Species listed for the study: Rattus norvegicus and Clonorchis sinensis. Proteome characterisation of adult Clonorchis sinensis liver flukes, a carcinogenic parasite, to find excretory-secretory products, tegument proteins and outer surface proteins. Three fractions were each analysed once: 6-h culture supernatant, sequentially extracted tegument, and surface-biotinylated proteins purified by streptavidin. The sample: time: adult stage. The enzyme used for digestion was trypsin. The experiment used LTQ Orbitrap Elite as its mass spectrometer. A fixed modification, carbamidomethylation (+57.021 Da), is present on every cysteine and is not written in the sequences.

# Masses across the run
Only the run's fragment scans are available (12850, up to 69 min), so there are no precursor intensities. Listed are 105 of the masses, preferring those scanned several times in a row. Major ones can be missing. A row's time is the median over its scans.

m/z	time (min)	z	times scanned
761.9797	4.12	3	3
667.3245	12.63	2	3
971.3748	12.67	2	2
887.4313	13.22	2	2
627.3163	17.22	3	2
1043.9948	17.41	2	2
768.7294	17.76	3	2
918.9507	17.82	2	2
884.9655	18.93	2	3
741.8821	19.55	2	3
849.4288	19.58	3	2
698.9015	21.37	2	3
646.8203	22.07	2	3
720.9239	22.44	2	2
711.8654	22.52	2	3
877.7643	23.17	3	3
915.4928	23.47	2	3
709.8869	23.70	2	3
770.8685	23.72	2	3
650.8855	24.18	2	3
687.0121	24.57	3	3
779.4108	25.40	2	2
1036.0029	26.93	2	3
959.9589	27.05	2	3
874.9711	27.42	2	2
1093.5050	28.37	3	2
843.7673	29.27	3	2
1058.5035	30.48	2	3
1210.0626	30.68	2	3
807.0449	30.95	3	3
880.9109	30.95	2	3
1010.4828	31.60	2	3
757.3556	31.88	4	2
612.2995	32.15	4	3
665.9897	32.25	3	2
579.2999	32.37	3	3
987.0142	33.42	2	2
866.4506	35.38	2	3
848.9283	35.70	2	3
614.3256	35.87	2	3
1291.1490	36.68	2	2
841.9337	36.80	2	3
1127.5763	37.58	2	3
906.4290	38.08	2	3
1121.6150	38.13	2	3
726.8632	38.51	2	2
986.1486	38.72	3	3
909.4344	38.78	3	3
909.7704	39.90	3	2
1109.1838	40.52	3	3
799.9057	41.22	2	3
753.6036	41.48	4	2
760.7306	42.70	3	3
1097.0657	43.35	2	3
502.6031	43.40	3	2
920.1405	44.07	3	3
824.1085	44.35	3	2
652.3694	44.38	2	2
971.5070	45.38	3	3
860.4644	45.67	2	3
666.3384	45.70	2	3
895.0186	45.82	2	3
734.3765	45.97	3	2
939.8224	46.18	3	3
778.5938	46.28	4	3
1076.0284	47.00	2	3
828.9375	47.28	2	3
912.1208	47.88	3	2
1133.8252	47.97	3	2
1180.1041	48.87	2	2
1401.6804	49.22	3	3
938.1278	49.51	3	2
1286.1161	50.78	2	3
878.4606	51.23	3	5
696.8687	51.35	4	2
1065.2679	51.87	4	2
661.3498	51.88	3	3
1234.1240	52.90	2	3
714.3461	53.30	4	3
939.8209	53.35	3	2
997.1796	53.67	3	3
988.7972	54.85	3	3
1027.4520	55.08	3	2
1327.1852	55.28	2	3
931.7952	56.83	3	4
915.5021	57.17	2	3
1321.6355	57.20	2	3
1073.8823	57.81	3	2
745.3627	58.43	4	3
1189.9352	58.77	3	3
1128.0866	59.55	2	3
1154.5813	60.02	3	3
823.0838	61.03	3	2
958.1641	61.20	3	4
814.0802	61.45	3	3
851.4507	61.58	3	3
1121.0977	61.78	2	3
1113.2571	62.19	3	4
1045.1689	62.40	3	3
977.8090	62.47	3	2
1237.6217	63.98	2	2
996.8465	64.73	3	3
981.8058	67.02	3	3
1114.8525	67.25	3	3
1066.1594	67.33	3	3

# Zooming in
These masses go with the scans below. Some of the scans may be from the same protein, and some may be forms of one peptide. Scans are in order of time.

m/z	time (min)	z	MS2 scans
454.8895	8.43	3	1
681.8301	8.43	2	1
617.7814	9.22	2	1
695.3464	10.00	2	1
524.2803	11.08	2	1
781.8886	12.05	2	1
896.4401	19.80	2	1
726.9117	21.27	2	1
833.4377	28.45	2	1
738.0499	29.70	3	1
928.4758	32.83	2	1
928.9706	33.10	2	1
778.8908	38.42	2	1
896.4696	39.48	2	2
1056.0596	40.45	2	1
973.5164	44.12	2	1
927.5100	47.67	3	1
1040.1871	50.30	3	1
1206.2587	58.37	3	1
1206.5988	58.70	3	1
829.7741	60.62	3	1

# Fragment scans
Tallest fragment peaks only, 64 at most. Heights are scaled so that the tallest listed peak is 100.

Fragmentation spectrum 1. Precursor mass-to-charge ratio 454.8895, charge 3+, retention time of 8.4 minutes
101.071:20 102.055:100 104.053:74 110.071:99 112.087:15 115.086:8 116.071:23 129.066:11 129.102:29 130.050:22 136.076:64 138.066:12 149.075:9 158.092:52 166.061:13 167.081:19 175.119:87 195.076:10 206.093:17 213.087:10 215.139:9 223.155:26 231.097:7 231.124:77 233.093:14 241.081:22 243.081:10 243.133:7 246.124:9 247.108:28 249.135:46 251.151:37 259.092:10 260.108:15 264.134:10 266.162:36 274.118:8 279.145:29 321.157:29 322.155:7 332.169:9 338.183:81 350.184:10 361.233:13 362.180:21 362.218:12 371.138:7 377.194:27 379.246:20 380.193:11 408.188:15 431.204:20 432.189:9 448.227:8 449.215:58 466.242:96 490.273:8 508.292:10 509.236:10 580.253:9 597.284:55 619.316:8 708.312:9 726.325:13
Putative IDs:
  KHLEEEMQYR - almost certain
Peak assignments: y1 = 175.119; y2 = 338.183; y3 = 466.242; y4 = 597.284; y5 = 726.325; b2 = 266.162; b3 = 379.246; b4 = 508.292; b7(2+) = 449.215; y1-NH3 = 158.092; y2-NH3 = 321.157; y4-NH3 = 580.253; y5-H2O = 708.312; b2-NH3 = 249.135; b3-H2O = 361.233; b3-NH3 = 362.218; b4-H2O = 490.273; b5-H2O = 619.316; internal LE-CO = 215.139; internal HL-CO = 223.155; internal EE-CO = 231.097; internal EE-H2O = 241.081; internal LE = 243.133; internal HL = 251.151; internal EE = 259.092; internal MQ = 260.108; internal HLE-H2O = 362.180; internal HLE = 380.193; internal HLEE = 509.236; immonium Q = 101.071; immonium E = 102.055; immonium M = 104.053; immonium H = 110.071; immonium R-NH3 = 112.087; immonium Y = 136.076

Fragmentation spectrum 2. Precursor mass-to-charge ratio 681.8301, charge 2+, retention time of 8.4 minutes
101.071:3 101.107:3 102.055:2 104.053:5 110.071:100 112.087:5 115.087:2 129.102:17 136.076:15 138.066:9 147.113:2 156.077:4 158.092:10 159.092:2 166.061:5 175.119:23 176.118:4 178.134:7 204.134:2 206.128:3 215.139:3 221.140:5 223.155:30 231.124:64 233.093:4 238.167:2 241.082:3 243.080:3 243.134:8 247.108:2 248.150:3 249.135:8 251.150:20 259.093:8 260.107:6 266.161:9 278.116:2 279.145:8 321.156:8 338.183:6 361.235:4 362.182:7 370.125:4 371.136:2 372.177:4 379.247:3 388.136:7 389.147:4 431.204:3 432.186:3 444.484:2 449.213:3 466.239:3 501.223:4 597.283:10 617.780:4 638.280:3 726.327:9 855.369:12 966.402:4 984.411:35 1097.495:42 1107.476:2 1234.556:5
The same neutral mass as scan 1, at another charge and at about the same time. Shared peaks include scan 1's b2, b3, b7(2+), y1, y2, y3, y4 and y5.
Putative IDs:
  KHLEEEMQYR - almost certain
Peak assignments: y1 = 175.119; y2 = 338.183; y3 = 466.239; y4 = 597.283; y5 = 726.327; y6 = 855.369; y7 = 984.411; y8 = 1097.495; y9 = 1234.556; y9(2+) = 617.780; b2 = 266.161; b3 = 379.247; b7(2+) = 449.213; y1-NH3 = 158.092; y2-NH3 = 321.156; y7-H2O = 966.402; b2-H2O = 248.150; b2-NH3 = 249.135; b3-H2O = 361.235; a1 = 101.107; a2 = 238.167; internal LE-CO = 215.139; internal HL-CO = 223.155; internal EE-H2O = 241.082; internal LE = 243.134; internal HL = 251.150; internal EE = 259.093; internal MQ = 260.107; internal EEE-H2O = 370.125; internal EMQ-H2O = 371.136; internal LEE = 372.177; internal EEE = 388.136; internal EMQ = 389.147; internal LEEE = 501.223; immonium Q = 101.071; immonium E = 102.055; immonium M = 104.053; immonium H = 110.071; immonium R-NH3 = 112.087; immonium Y = 136.076

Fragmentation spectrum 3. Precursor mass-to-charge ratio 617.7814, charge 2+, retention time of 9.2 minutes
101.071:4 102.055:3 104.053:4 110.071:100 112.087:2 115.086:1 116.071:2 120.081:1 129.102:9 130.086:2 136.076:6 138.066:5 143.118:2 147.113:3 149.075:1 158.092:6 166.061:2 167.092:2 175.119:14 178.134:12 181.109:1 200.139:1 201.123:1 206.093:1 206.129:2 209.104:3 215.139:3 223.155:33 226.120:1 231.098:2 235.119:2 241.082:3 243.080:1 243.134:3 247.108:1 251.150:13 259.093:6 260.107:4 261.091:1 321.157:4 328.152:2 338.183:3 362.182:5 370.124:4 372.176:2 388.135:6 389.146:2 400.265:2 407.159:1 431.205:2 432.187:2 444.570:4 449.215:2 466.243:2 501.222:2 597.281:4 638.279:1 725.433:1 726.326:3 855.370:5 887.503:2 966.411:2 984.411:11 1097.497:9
Relative to scan 2, the neutral mass is about 128.10 Da lighter. Recurring here: scan 2's y1, y2, y3, y4, y5, y6, y7 and y8. Shifted by that mass: that scan's b3 to 251.150 (b2 here).
Putative IDs:
  HLEEEMQYR - almost certain
Peak assignments: y1 = 175.119; y2 = 338.183; y3 = 466.243; y4 = 597.281; y5 = 726.326; y6 = 855.370; y7 = 984.411; y8 = 1097.497; b2 = 251.150; b5 = 638.279; y1-NH3 = 158.092; y2-NH3 = 321.157; y3-NH3 = 449.215; b3-H2O = 362.182; a2 = 223.155; internal LE-CO = 215.139; internal EE-CO = 231.098; internal EE-H2O = 241.082; internal EM-H2O = 243.080; internal LE = 243.134; internal EE = 259.093; internal MQ = 260.107; internal EM = 261.091; internal EEE-H2O = 370.124; internal LEE = 372.176; internal EEE = 388.135; internal LEEE = 501.222; immonium Q = 101.071; immonium E = 102.055; immonium M = 104.053; immonium H = 110.071; immonium R-NH3 = 112.087; immonium Y = 136.076

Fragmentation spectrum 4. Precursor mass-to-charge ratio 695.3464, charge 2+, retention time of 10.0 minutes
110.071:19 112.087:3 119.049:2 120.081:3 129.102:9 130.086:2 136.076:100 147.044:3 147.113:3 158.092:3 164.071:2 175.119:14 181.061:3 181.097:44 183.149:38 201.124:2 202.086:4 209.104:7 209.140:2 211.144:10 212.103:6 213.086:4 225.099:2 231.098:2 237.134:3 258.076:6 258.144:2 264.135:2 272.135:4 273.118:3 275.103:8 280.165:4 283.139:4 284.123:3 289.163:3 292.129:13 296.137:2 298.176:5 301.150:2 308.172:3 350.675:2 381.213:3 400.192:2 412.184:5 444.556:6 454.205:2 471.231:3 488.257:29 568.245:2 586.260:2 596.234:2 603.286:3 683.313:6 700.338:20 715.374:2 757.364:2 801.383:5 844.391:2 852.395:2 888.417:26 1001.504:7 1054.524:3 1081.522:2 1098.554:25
Putative IDs:
  YQPISTPDAQNR - almost certain
Peak assignments: y1 = 175.119; y2 = 289.163; y4 = 488.257; y5 = 603.286; y6 = 700.338; y6(2+) = 350.675; y7 = 801.383; y8 = 888.417; y9 = 1001.504; y10 = 1098.554; b2 = 292.129; y1-NH3 = 158.092; y2-NH3 = 272.135; y3-NH3 = 400.192; y4-NH3 = 471.231; y5-NH3 = 586.260; y6-NH3 = 683.313; y10-NH3 = 1081.522; b2-NH3 = 275.103; a2 = 264.135; internal PI-CO = 183.149; internal IS = 201.124; internal PI = 211.144; internal PD = 213.086; internal PIS-H2O = 280.165; internal PDA = 284.123; internal PIS = 298.176; internal PDAQ = 412.184; immonium R-NH3 = 112.087; immonium Y = 136.076

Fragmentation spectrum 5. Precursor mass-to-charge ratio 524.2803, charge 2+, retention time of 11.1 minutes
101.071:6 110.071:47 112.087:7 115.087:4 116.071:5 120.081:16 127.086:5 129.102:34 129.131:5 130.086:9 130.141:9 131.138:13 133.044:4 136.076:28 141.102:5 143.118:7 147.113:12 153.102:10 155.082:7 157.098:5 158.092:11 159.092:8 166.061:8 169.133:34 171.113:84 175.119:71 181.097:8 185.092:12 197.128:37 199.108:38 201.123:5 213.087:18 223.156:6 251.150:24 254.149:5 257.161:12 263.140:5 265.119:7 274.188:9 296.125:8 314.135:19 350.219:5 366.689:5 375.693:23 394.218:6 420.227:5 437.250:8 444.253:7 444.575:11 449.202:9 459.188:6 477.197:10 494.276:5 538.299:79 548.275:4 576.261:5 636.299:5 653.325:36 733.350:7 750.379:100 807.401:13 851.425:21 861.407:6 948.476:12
Putative IDs:
  VPTPDTYVR - almost certain
Peak assignments: y1 = 175.119; y2 = 274.188; y3 = 437.250; y4 = 538.299; y5 = 653.325; y6 = 750.379; y6(2+) = 375.693; y7 = 851.425; y8 = 948.476; b2 = 197.128; y1-NH3 = 158.092; y2-NH3 = 257.161; y3-NH3 = 420.227; y5-NH3 = 636.299; y6-NH3 = 733.350; y6-H2O(2+) = 366.689; a2 = 169.133; internal PT-CO = 171.113; internal PT-H2O = 181.097; internal PD-CO = 185.092; internal PT = 199.108; internal PD = 213.087; internal YV = 263.140; internal TY = 265.119; internal TPD-H2O = 296.125; internal TPD = 314.135; internal PDTY = 477.197; immonium R-NH3 = 112.087; immonium Y = 136.076

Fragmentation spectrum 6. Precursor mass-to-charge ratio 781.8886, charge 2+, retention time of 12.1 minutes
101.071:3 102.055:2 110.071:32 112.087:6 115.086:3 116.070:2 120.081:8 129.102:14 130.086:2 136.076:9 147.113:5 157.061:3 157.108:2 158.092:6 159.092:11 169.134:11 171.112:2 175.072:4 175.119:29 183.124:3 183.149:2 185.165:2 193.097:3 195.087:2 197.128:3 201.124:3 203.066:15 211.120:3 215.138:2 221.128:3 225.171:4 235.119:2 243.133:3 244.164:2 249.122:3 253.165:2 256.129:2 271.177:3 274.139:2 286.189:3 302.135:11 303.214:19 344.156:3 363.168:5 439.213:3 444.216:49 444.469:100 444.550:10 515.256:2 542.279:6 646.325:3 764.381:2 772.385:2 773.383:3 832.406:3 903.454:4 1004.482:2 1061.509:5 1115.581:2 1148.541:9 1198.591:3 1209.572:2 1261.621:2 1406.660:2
Putative IDs:
  SDVLSGTAWNNDKR - almost certain
Peak assignments: y1 = 175.119; y2 = 303.214; y5 = 646.325; y6 = 832.406; y7 = 903.454; y8 = 1004.482; y9 = 1061.509; y10 = 1148.541; y11 = 1261.621; b2 = 203.066; b3 = 302.135; y1-H2O = 157.108; y1-NH3 = 158.092; y2-NH3 = 286.189; y4-NH3 = 515.256; a2 = 175.072; a3 = 274.139; immonium R-NH3 = 112.087; immonium W = 159.092

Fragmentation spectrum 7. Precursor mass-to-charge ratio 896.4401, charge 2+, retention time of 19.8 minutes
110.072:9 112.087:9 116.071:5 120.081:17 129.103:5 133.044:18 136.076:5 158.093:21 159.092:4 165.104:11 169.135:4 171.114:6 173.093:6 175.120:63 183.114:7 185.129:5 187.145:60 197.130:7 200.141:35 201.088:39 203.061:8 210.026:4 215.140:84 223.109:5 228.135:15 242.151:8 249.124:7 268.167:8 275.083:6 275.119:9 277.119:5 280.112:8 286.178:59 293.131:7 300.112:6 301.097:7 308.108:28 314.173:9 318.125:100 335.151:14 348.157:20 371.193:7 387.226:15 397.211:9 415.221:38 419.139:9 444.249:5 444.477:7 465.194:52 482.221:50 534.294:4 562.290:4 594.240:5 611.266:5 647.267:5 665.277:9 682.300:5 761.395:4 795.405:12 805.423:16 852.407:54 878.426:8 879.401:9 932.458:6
Putative IDs:
  NLINCNMHSMTSLTR - highly likely
Peak assignments: y1 = 175.120; y7 = 795.405; y8 = 932.458; b2 = 228.135; y1-NH3 = 158.093; a2 = 200.141; immonium H = 110.072; immonium R-NH3 = 112.087; immonium C(cam) = 133.044

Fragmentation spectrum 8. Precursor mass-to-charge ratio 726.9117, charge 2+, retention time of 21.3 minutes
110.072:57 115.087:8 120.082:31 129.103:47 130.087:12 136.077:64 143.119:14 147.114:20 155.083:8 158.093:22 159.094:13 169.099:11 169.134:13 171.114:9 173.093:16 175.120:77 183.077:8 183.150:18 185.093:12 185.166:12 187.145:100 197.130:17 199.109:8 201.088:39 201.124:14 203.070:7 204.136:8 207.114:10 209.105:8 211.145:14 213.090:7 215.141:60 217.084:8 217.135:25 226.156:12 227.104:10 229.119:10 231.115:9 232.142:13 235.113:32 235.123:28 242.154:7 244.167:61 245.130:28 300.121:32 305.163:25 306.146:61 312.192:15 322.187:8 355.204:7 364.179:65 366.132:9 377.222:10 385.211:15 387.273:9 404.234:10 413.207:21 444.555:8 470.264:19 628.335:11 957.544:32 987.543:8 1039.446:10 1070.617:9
Putative IDs:
  TIVPSDLVSAPEPK - highly likely
Peak assignments: y1 = 147.114; y2 = 244.167; y4 = 470.264; y6 = 628.335; b2 = 215.141; y1-H2O = 129.103; y1-NH3 = 130.087; y2-H2O = 226.156; y3-H2O = 355.204; b2-H2O = 197.130; a2 = 187.145; internal PSD = 300.121; internal PSDL = 413.207

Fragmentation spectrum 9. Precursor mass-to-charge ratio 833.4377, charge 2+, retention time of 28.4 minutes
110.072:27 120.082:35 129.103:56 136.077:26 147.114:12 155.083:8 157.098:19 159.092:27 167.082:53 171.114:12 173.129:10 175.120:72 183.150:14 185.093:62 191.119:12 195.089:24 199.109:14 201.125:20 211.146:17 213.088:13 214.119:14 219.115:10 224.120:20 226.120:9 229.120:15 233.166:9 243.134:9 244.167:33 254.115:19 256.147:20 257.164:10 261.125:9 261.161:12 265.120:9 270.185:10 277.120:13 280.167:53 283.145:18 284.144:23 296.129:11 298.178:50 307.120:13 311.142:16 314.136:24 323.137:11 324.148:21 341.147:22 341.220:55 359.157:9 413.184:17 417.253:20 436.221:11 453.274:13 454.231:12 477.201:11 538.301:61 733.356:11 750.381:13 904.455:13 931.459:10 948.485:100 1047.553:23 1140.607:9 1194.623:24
Against scan 5, this peptide measures about 618.31 Da heavier. Shared peaks include scan 5's y1, y4, y6 and y8.
Putative IDs:
  SSPSLFVPTPDTYVR - almost certain
Peak assignments: y1 = 175.120; y4 = 538.301; y6 = 750.381; y8 = 948.485; y9 = 1047.553; y10 = 1194.623; b4 = 359.157; y2-NH3 = 257.164; y6-NH3 = 733.356; y8-NH3 = 931.459; b3-H2O = 254.115; b4-H2O = 341.147; b5-H2O = 454.231; internal PSL-H2O = 280.167; internal PSL = 298.178; internal TPD = 314.136; internal PDTY = 477.201; immonium F = 120.082; immonium Y = 136.077

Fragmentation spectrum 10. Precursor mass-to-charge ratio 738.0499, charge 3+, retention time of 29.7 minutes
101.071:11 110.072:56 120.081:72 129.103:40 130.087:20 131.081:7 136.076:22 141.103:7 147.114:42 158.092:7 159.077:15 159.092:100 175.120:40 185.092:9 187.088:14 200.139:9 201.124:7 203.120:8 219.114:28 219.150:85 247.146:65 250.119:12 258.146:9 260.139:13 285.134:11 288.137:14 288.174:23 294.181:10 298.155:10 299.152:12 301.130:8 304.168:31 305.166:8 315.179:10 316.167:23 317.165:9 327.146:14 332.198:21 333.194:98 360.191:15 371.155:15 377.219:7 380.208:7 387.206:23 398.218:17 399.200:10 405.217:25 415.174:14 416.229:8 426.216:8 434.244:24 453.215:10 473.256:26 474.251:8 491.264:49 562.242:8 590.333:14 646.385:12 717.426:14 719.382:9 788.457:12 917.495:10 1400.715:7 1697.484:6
Putative IDs:
  NYHFIHPSADLEAAAVSTIR - highly likely
Peak assignments: y1 = 175.120; y5(2+) = 288.174; y6 = 646.385; y7 = 717.426; y8 = 788.457; y9 = 917.495; y14 = 1400.715; b3 = 415.174; b4 = 562.242; y1-NH3 = 158.092; y6-NH3(2+) = 315.179; a2 = 250.119; internal AVS = 258.146; internal PSAD = 371.155; internal HFI = 398.218; immonium H = 110.072; immonium F = 120.081; immonium Y = 136.076

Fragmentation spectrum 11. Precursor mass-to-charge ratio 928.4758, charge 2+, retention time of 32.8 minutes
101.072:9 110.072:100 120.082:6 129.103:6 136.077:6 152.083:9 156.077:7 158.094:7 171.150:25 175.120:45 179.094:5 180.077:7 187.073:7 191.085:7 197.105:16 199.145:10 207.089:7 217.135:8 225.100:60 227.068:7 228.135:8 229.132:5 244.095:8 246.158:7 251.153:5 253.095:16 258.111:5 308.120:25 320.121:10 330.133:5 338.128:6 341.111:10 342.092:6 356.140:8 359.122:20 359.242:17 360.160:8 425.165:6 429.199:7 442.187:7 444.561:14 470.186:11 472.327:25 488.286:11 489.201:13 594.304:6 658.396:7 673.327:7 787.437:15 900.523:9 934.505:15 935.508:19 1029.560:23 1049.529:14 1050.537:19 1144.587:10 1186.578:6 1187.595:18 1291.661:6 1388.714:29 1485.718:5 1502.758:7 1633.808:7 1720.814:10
Putative IDs:
  VVQDDIHDFEADLIAR - almost certain
Peak assignments: y1 = 175.120; y2 = 246.158; y3 = 359.242; y4 = 472.327; y6 = 658.396; y7 = 787.437; y8 = 934.505; y9 = 1049.529; b2 = 199.145; y1-NH3 = 158.094; y2-NH3 = 229.132; a2 = 171.150; internal QDD = 359.122; internal EADL = 429.199; immonium Q = 101.072; immonium H = 110.072; immonium F = 120.082
Probably mixed in: HSMNPFDEIAVEEAIR (2+), giving b2 = 225.100; b3 = 356.140; b4 = 470.186; y4 = 488.286; y8 = 900.523; y9 = 1029.560; y10 = 1144.587; y11 = 1291.661; y12 = 1388.714; y13 = 1502.758; y14 = 1633.808

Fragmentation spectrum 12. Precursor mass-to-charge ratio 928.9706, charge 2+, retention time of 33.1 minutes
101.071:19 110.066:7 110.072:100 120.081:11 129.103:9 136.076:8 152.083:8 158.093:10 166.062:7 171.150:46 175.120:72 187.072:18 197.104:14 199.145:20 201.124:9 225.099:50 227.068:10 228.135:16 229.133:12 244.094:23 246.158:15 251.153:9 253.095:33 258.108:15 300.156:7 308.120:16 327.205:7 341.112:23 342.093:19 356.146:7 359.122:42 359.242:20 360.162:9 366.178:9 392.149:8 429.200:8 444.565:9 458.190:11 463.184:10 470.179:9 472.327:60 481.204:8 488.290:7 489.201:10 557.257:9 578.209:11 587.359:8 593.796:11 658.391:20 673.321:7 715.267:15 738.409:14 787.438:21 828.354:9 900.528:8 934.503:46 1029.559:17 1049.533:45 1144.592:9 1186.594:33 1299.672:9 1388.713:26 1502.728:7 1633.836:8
Putative IDs:
  VVQDDIHDFEADLIAR picked at isotope +1 - almost certain
Peak assignments: y1 = 175.120; y2 = 246.158; y3 = 359.242; y4 = 472.327; y5 = 587.359; y6 = 658.391; y7 = 787.438; y8 = 934.503; y9 = 1049.533; y10 = 1186.594; y10(2+) = 593.796; y11 = 1299.672; b2 = 199.145; b3 = 327.205; b5 = 557.257; y1-NH3 = 158.093; y2-NH3 = 229.133; a2 = 171.150; internal AD = 187.072; internal HD-CO = 225.099; internal VQ = 228.135; internal QD = 244.094; internal IH = 251.153; internal HD = 253.095; internal ADL = 300.156; internal QDD = 359.122; internal DIH = 366.178; internal DFE = 392.149; internal EADL = 429.200; internal VQDD = 458.190; internal DFEA = 463.184; internal DDIH = 481.204; immonium Q = 101.071; immonium H = 110.072; immonium F = 120.081

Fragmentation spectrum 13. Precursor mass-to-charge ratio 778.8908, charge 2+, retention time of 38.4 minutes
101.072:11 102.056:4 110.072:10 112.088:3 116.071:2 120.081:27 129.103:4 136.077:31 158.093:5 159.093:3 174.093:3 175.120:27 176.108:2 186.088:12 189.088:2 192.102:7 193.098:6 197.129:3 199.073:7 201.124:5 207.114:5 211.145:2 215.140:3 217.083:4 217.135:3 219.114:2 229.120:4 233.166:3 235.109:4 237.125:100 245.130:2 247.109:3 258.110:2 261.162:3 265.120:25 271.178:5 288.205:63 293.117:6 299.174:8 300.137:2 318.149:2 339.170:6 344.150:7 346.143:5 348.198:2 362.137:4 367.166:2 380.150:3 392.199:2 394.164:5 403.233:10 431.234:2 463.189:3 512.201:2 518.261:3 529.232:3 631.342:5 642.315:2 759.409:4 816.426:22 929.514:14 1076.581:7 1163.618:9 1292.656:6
Putative IDs:
  TYESFLGQLDDIR - almost certain
Peak assignments: y1 = 175.120; y2 = 288.205; y3 = 403.233; y4 = 518.261; y5 = 631.342; y6 = 759.409; y7 = 816.426; y8 = 929.514; y9 = 1076.581; y10 = 1163.618; y11 = 1292.656; b2 = 265.120; b3 = 394.164; y1-NH3 = 158.093; y2-NH3 = 271.178; b2-H2O = 247.109; b4-H2O = 463.189; a2 = 237.125; internal GQ = 186.088; internal ES-CO = 189.088; internal ES-H2O = 199.073; internal LD-CO = 201.124; internal SF-CO = 207.114; internal ES = 217.083; internal LD = 229.120; internal FL-CO = 233.166; internal SF = 235.109; internal FL = 261.162; internal YE = 293.117; internal LGQ = 299.174; internal LDD = 344.150; internal YES-H2O = 362.137; internal YES = 380.150; immonium Q = 101.072; immonium E = 102.056; immonium R-NH3 = 112.088; immonium F = 120.081; immonium Y = 136.077

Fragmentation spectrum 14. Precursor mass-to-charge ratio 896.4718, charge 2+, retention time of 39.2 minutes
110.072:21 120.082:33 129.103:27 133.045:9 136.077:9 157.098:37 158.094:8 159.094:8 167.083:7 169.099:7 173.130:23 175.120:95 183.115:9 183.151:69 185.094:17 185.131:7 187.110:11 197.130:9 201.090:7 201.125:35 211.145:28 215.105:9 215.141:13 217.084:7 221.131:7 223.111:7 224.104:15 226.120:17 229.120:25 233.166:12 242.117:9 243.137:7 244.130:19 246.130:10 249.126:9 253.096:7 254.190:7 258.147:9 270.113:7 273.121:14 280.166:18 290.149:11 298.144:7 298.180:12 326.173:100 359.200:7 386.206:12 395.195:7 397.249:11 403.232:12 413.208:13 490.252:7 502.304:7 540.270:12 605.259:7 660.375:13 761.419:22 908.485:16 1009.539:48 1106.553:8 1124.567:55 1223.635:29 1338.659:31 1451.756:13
Putative IDs:
  VGSPLDVDTFTSAVIDR - almost certain
Peak assignments: y1 = 175.120; y2 = 290.149; y3 = 403.232; y4 = 502.304; y6 = 660.375; y7 = 761.419; y8 = 908.485; y9 = 1009.539; y10 = 1124.567; y11 = 1223.635; y12 = 1338.659; y13 = 1451.756; b2 = 157.098; b3 = 244.130; y1-NH3 = 158.094; y2-NH3 = 273.121; y3-NH3 = 386.206; y10-H2O = 1106.553; b3-H2O = 226.120; a2 = 129.103; internal SP-H2O = 167.083; internal PL-CO = 183.151; internal SP = 185.094; internal DV-CO = 187.110; internal LD-CO = 201.125; internal PL = 211.145; internal DV = 215.105; internal DT = 217.084; internal TF-CO = 221.131; internal GSP-H2O = 224.104; internal LD = 229.120; internal GSP = 242.117; internal TF = 249.126; internal SAV = 258.147; internal SPL-H2O = 280.166; internal SPL = 298.180; internal PLD = 326.173; internal SPLD = 413.208; internal PLDVD = 540.270; immonium F = 120.082

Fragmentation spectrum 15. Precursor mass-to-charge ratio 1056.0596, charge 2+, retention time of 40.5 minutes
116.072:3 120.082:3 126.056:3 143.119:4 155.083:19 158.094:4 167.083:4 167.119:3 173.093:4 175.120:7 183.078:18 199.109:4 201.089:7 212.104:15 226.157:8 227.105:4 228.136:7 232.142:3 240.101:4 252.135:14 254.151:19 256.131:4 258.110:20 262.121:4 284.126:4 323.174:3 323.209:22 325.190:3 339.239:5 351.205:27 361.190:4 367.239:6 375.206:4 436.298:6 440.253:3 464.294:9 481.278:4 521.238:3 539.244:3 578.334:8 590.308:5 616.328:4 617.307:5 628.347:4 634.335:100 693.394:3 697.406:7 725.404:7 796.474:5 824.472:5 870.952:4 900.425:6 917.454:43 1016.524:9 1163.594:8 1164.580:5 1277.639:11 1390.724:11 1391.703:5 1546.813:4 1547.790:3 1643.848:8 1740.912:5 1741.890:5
Putative IDs:
  EAGLPPGVINFVPADGPTFGR - almost certain
Peak assignments: y1 = 175.120; y2 = 232.142; y6 = 634.335; y9 = 917.454; y10 = 1016.524; y11 = 1163.594; y12 = 1277.639; y13 = 1390.724; y15 = 1546.813; y17 = 1740.912; b2 = 201.089; b3 = 258.110; y1-NH3 = 158.094; y6-H2O = 616.328; y6-NH3 = 617.307; y9-NH3 = 900.425; b2-H2O = 183.078; b3-H2O = 240.101; a2 = 173.093; internal PG = 155.083; internal PT = 199.109; internal IN = 228.136; internal PPG = 252.135; internal PGV = 254.151; internal GPT = 256.131; internal NF = 262.121; internal PAD = 284.126; internal PPGV = 351.205; internal NFV = 361.190; internal PGVI = 367.239; internal INF = 375.206; internal PGVIN = 481.278; internal PPGVIN = 578.334; internal PGVINF = 628.347; immonium F = 120.082

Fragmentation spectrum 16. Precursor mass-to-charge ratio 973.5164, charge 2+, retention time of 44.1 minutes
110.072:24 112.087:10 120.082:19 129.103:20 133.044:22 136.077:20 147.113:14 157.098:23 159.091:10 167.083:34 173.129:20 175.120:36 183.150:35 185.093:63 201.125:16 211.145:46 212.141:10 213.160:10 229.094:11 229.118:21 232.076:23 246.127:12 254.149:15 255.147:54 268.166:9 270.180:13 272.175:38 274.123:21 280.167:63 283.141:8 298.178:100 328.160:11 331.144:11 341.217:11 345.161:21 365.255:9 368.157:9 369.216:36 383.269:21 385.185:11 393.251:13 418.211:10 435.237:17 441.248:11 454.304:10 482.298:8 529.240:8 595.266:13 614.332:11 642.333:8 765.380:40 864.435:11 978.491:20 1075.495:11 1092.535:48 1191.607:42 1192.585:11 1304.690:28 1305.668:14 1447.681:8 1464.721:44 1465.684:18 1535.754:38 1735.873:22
Putative IDs:
  LPSIACLVNNVGICYPR - almost certain
Peak assignments: y1 = 175.120; y2 = 272.175; y3 = 435.237; y4 = 595.266; y6 = 765.380; y7 = 864.435; y8 = 978.491; y9 = 1092.535; y10 = 1191.607; y11 = 1304.690; y12 = 1464.721; y13 = 1535.754; y15 = 1735.873; b2 = 211.145; b3 = 298.178; b5 = 482.298; b6 = 642.333; y2-NH3 = 255.147; y3-NH3 = 418.211; y9-NH3 = 1075.495; y12-NH3 = 1447.681; b3-H2O = 280.167; b4-H2O = 393.251; a2 = 183.150; a3 = 270.180; a5 = 454.304; internal VG-CO = 129.103; internal VG = 157.098; internal PS-H2O = 167.083; internal SI-CO = 173.129; internal PS = 185.093; internal SI = 201.125; internal LV = 213.160; internal NN = 229.094; internal AC = 232.076; internal CL-CO = 246.127; internal CL = 274.123; internal GIC = 331.144; internal IAC = 345.161; internal PSIA = 369.216; internal NNVG = 385.185; internal LVNN = 441.248; immonium R-NH3 = 112.087; immonium C(cam) = 133.044; immonium Y = 136.077

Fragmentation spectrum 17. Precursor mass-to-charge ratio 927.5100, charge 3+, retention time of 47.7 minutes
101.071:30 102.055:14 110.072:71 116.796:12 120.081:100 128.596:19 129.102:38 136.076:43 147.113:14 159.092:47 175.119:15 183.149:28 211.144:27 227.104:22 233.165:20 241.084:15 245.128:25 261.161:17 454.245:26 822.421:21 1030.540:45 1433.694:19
Putative IDs: no confident match

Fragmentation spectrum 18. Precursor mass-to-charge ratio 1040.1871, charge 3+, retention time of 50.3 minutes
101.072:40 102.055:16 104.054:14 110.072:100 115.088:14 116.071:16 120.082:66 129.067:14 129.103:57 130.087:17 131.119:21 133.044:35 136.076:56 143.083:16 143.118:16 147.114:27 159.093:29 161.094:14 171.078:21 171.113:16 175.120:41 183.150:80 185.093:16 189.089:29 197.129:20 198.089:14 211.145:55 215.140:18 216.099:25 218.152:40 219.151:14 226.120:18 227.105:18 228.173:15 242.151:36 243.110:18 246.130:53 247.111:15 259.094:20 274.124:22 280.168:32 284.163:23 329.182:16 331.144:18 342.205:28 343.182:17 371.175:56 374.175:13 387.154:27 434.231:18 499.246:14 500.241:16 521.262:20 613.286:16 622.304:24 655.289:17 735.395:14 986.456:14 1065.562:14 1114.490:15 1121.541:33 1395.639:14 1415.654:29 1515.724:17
Putative IDs:
  STIQSMLSHGPFEVPLCIGAEELTSSEAK - highly likely
Peak assignments: y1 = 147.114; y2 = 218.152; y4 = 434.231; y5 = 521.262; y6 = 622.304; y7 = 735.395; y11 = 1121.541; b2 = 189.089; b13 = 1415.654; y1-H2O = 129.103; y1-NH3 = 130.087; y3-H2O = 329.182; b2-H2O = 171.078; b3-H2O = 284.163; b5-NH3 = 500.241; a2 = 161.094; internal IGA = 242.151; internal CIG = 331.144; internal PLC = 371.175; internal PFE = 374.175; internal GAEE = 387.154; immonium Q = 101.072; immonium E = 102.055; immonium M = 104.054; immonium H = 110.072; immonium F = 120.082; immonium C(cam) = 133.044

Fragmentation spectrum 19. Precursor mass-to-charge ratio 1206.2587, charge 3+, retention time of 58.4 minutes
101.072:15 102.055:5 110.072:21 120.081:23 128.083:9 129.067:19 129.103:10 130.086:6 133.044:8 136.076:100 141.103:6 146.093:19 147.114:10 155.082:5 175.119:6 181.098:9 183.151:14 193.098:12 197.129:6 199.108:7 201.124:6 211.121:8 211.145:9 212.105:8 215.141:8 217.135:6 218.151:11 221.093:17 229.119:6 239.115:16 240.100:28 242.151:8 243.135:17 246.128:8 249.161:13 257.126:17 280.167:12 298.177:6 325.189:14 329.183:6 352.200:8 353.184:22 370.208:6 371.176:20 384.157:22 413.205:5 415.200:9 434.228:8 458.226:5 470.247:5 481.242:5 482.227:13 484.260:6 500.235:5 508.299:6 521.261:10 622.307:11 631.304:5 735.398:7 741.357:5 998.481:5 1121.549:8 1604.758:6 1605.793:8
Against scan 18, the neutral mass is about 498.21 Da heavier. The peaks in common include that scan's y1, y2, y4, y5, y6, y7 and y11.
Putative IDs:
  QQLESTIQSMLSHGPFEVPLCIGAEELTSSEAK - highly likely
Peak assignments: y1 = 147.114; y2 = 218.151; y4 = 434.228; y5 = 521.261; y6 = 622.307; y7 = 735.398; y11 = 1121.549; b2 = 257.126; b3 = 370.208; y1-H2O = 129.103; y1-NH3 = 130.086; y2-NH3 = 201.124; y3-H2O = 329.183; b2-H2O = 239.115; b2-NH3 = 240.100; b3-H2O = 352.200; b3-NH3 = 353.184; b4-H2O = 481.242; b4-NH3 = 482.227; b9-NH3 = 998.481; a1 = 101.072; internal IGA = 242.151; internal PLC = 371.176; internal QLES = 458.226; internal VPLC = 470.247; internal PLCI = 484.260; immonium E = 102.055; immonium H = 110.072; immonium F = 120.081; immonium C(cam) = 133.044

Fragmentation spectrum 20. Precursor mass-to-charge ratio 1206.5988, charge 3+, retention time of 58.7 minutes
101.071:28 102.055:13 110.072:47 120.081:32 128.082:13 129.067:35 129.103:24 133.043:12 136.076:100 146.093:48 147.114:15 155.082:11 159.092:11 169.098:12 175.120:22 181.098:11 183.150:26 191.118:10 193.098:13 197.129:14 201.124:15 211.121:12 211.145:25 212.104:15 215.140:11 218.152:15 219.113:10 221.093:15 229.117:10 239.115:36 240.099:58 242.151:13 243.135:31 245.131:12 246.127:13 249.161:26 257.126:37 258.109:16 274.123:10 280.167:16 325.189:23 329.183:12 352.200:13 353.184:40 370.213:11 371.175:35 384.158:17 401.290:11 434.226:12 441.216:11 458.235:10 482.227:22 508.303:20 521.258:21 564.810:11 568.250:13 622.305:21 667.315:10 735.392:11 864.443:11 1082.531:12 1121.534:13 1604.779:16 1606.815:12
Putative IDs:
  QQLESTIQSMLSHGPFEVPLCIGAEELTSSEAK picked at isotope +1 - more likely than not
  QQLESTIQ(+0.98)SMLSHGPFEVPLCIGAEELTSSEAK - less likely
Deamidation and a 13C precursor both add about 1 Da.
Peak assignments, assuming the first: y1 = 147.114; y2 = 218.152; y4 = 434.226; y5 = 521.258; y6 = 622.305; y7 = 735.392; y8 = 864.443; y11 = 1121.534; y15 = 1604.779; b2 = 257.126; b3 = 370.213; y1-H2O = 129.103; y2-NH3 = 201.124; y3-H2O = 329.183; b2-H2O = 239.115; b2-NH3 = 240.099; b3-H2O = 352.200; b3-NH3 = 353.184; b4-NH3 = 482.227; a1 = 101.071; internal IGA = 242.151; internal GAE = 258.109; internal PLC = 371.175; immonium E = 102.055; immonium H = 110.072; immonium F = 120.081; immonium C(cam) = 133.043

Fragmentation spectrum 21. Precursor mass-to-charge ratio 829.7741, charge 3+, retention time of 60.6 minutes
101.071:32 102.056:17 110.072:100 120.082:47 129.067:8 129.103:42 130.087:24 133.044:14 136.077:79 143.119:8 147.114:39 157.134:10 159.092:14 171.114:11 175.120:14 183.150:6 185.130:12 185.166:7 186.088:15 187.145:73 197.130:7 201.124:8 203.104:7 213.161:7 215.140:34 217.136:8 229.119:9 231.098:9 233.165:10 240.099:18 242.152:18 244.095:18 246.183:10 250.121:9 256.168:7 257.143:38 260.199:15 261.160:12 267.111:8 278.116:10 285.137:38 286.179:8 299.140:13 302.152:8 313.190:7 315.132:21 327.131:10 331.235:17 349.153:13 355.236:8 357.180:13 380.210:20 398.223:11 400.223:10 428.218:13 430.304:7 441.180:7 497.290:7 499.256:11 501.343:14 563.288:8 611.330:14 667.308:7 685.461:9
Putative IDs:
  TLANYYYATEQQIDQAIAVALK - highly likely
Peak assignments: y1 = 147.114; y2 = 260.199; y3 = 331.235; y4 = 430.304; y5 = 501.343; y7 = 685.461; b2 = 215.140; b3 = 286.179; b4 = 400.223; b5 = 563.288; y1-H2O = 129.103; y1-NH3 = 130.087; b2-H2O = 197.130; a2 = 187.145; internal AVA = 242.152; internal AIA = 256.168; internal QAI = 313.190; internal DQA = 315.132; internal ANY = 349.153; internal AIAV = 355.236; internal QID = 357.180; internal IDQA = 428.218; internal NYY = 441.180; internal EQQI = 499.256; immonium Q = 101.071; immonium E = 102.056; immonium Y = 136.077

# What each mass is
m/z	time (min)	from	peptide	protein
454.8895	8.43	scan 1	KHLEEEMQYR	Uncharacterized protein (G7YD68)
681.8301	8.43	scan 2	KHLEEEMQYR	Uncharacterized protein (G7YD68)
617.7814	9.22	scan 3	HLEEEMQYR	Uncharacterized protein (G7YD68)
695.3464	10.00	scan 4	YQPISTPDAQNR	Delta-1-pyrroline-5-carboxylate dehydrogenase, mitochondrial (G7YNI5)
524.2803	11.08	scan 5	VPTPDTYVR	Very-long-chain 3-oxoacyl-CoA reductase (A0A8T1M1U5)
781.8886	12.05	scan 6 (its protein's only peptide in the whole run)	SDVLSGTAWNNDKR	Myeloid-derived growth factor (A0A8T1MXR4) (rests on one peptide)
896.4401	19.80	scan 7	NLINCNMHSMTSLTR	Very-long-chain 3-oxoacyl-CoA reductase (A0A8T1M1U5)
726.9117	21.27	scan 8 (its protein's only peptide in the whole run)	TIVPSDLVSAPEPK	Malectin-A (A0A8T1MHX7) (rests on one peptide)
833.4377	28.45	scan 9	SSPSLFVPTPDTYVR	Very-long-chain 3-oxoacyl-CoA reductase (A0A8T1M1U5)
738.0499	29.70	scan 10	NYHFIHPSADLEAAAVSTIR	Delta-1-pyrroline-5-carboxylate dehydrogenase, mitochondrial (G7YNI5)
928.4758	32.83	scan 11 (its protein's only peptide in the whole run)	VVQDDIHDFEADLIAR	Eggshell protein (A0A419PL04) (rests on one peptide)
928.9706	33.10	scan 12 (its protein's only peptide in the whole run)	VVQDDIHDFEADLIAR picked at isotope +1	Eggshell protein (A0A419PL04) (rests on one peptide)
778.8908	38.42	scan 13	TYESFLGQLDDIR	NADH dehydrogenase [ubiquinone] 1 beta subcomplex subunit 5, mitochondrial (A0A3R7CK74)
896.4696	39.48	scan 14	VGSPLDVDTFTSAVIDR	Delta-1-pyrroline-5-carboxylate dehydrogenase, mitochondrial (G7YNI5)
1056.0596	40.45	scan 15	EAGLPPGVINFVPADGPTFGR	Delta-1-pyrroline-5-carboxylate dehydrogenase, mitochondrial (G7YNI5)
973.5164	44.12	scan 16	LPSIACLVNNVGICYPR	Very-long-chain 3-oxoacyl-CoA reductase (A0A8T1M1U5)
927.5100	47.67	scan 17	not assigned	-
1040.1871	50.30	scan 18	STIQSMLSHGPFEVPLCIGAEELTSSEAK	Delta-1-pyrroline-5-carboxylate dehydrogenase, mitochondrial (G7YNI5)
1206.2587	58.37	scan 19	QQLESTIQSMLSHGPFEVPLCIGAEELTSSEAK	Delta-1-pyrroline-5-carboxylate dehydrogenase, mitochondrial (G7YNI5)
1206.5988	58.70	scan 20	QQLESTIQSMLSHGPFEVPLCIGAEELTSSEAK picked at isotope +1 (uncertain)	Delta-1-pyrroline-5-carboxylate dehydrogenase, mitochondrial (G7YNI5)
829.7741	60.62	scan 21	TLANYYYATEQQIDQAIAVALK	Delta-1-pyrroline-5-carboxylate dehydrogenase, mitochondrial (G7YNI5)

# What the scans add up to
- Scans 1, 2 and 3: 2 peptides of Uncharacterized protein (CLF_105201, G7YD68). These scans cover residues 112-121 of its 509 residues.
- Scans 4, 10, 14, 15, 18, 19, 20 and 21: 7 peptides of Delta-1-pyrroline-5-carboxylate dehydrogenase, mitochondrial (CLF_103548, G7YNI5). These scans cover residues 359-391, 402-423, 495-506, 563-583, 631-650 and 689-705 of its 883 residues.
- Scans 5, 7, 9 and 16: 4 peptides of Very-long-chain 3-oxoacyl-CoA reductase (CSKR_107143, A0A8T1M1U5). These scans cover residues 122-138, 155-169 and 244-258 of its 307 residues.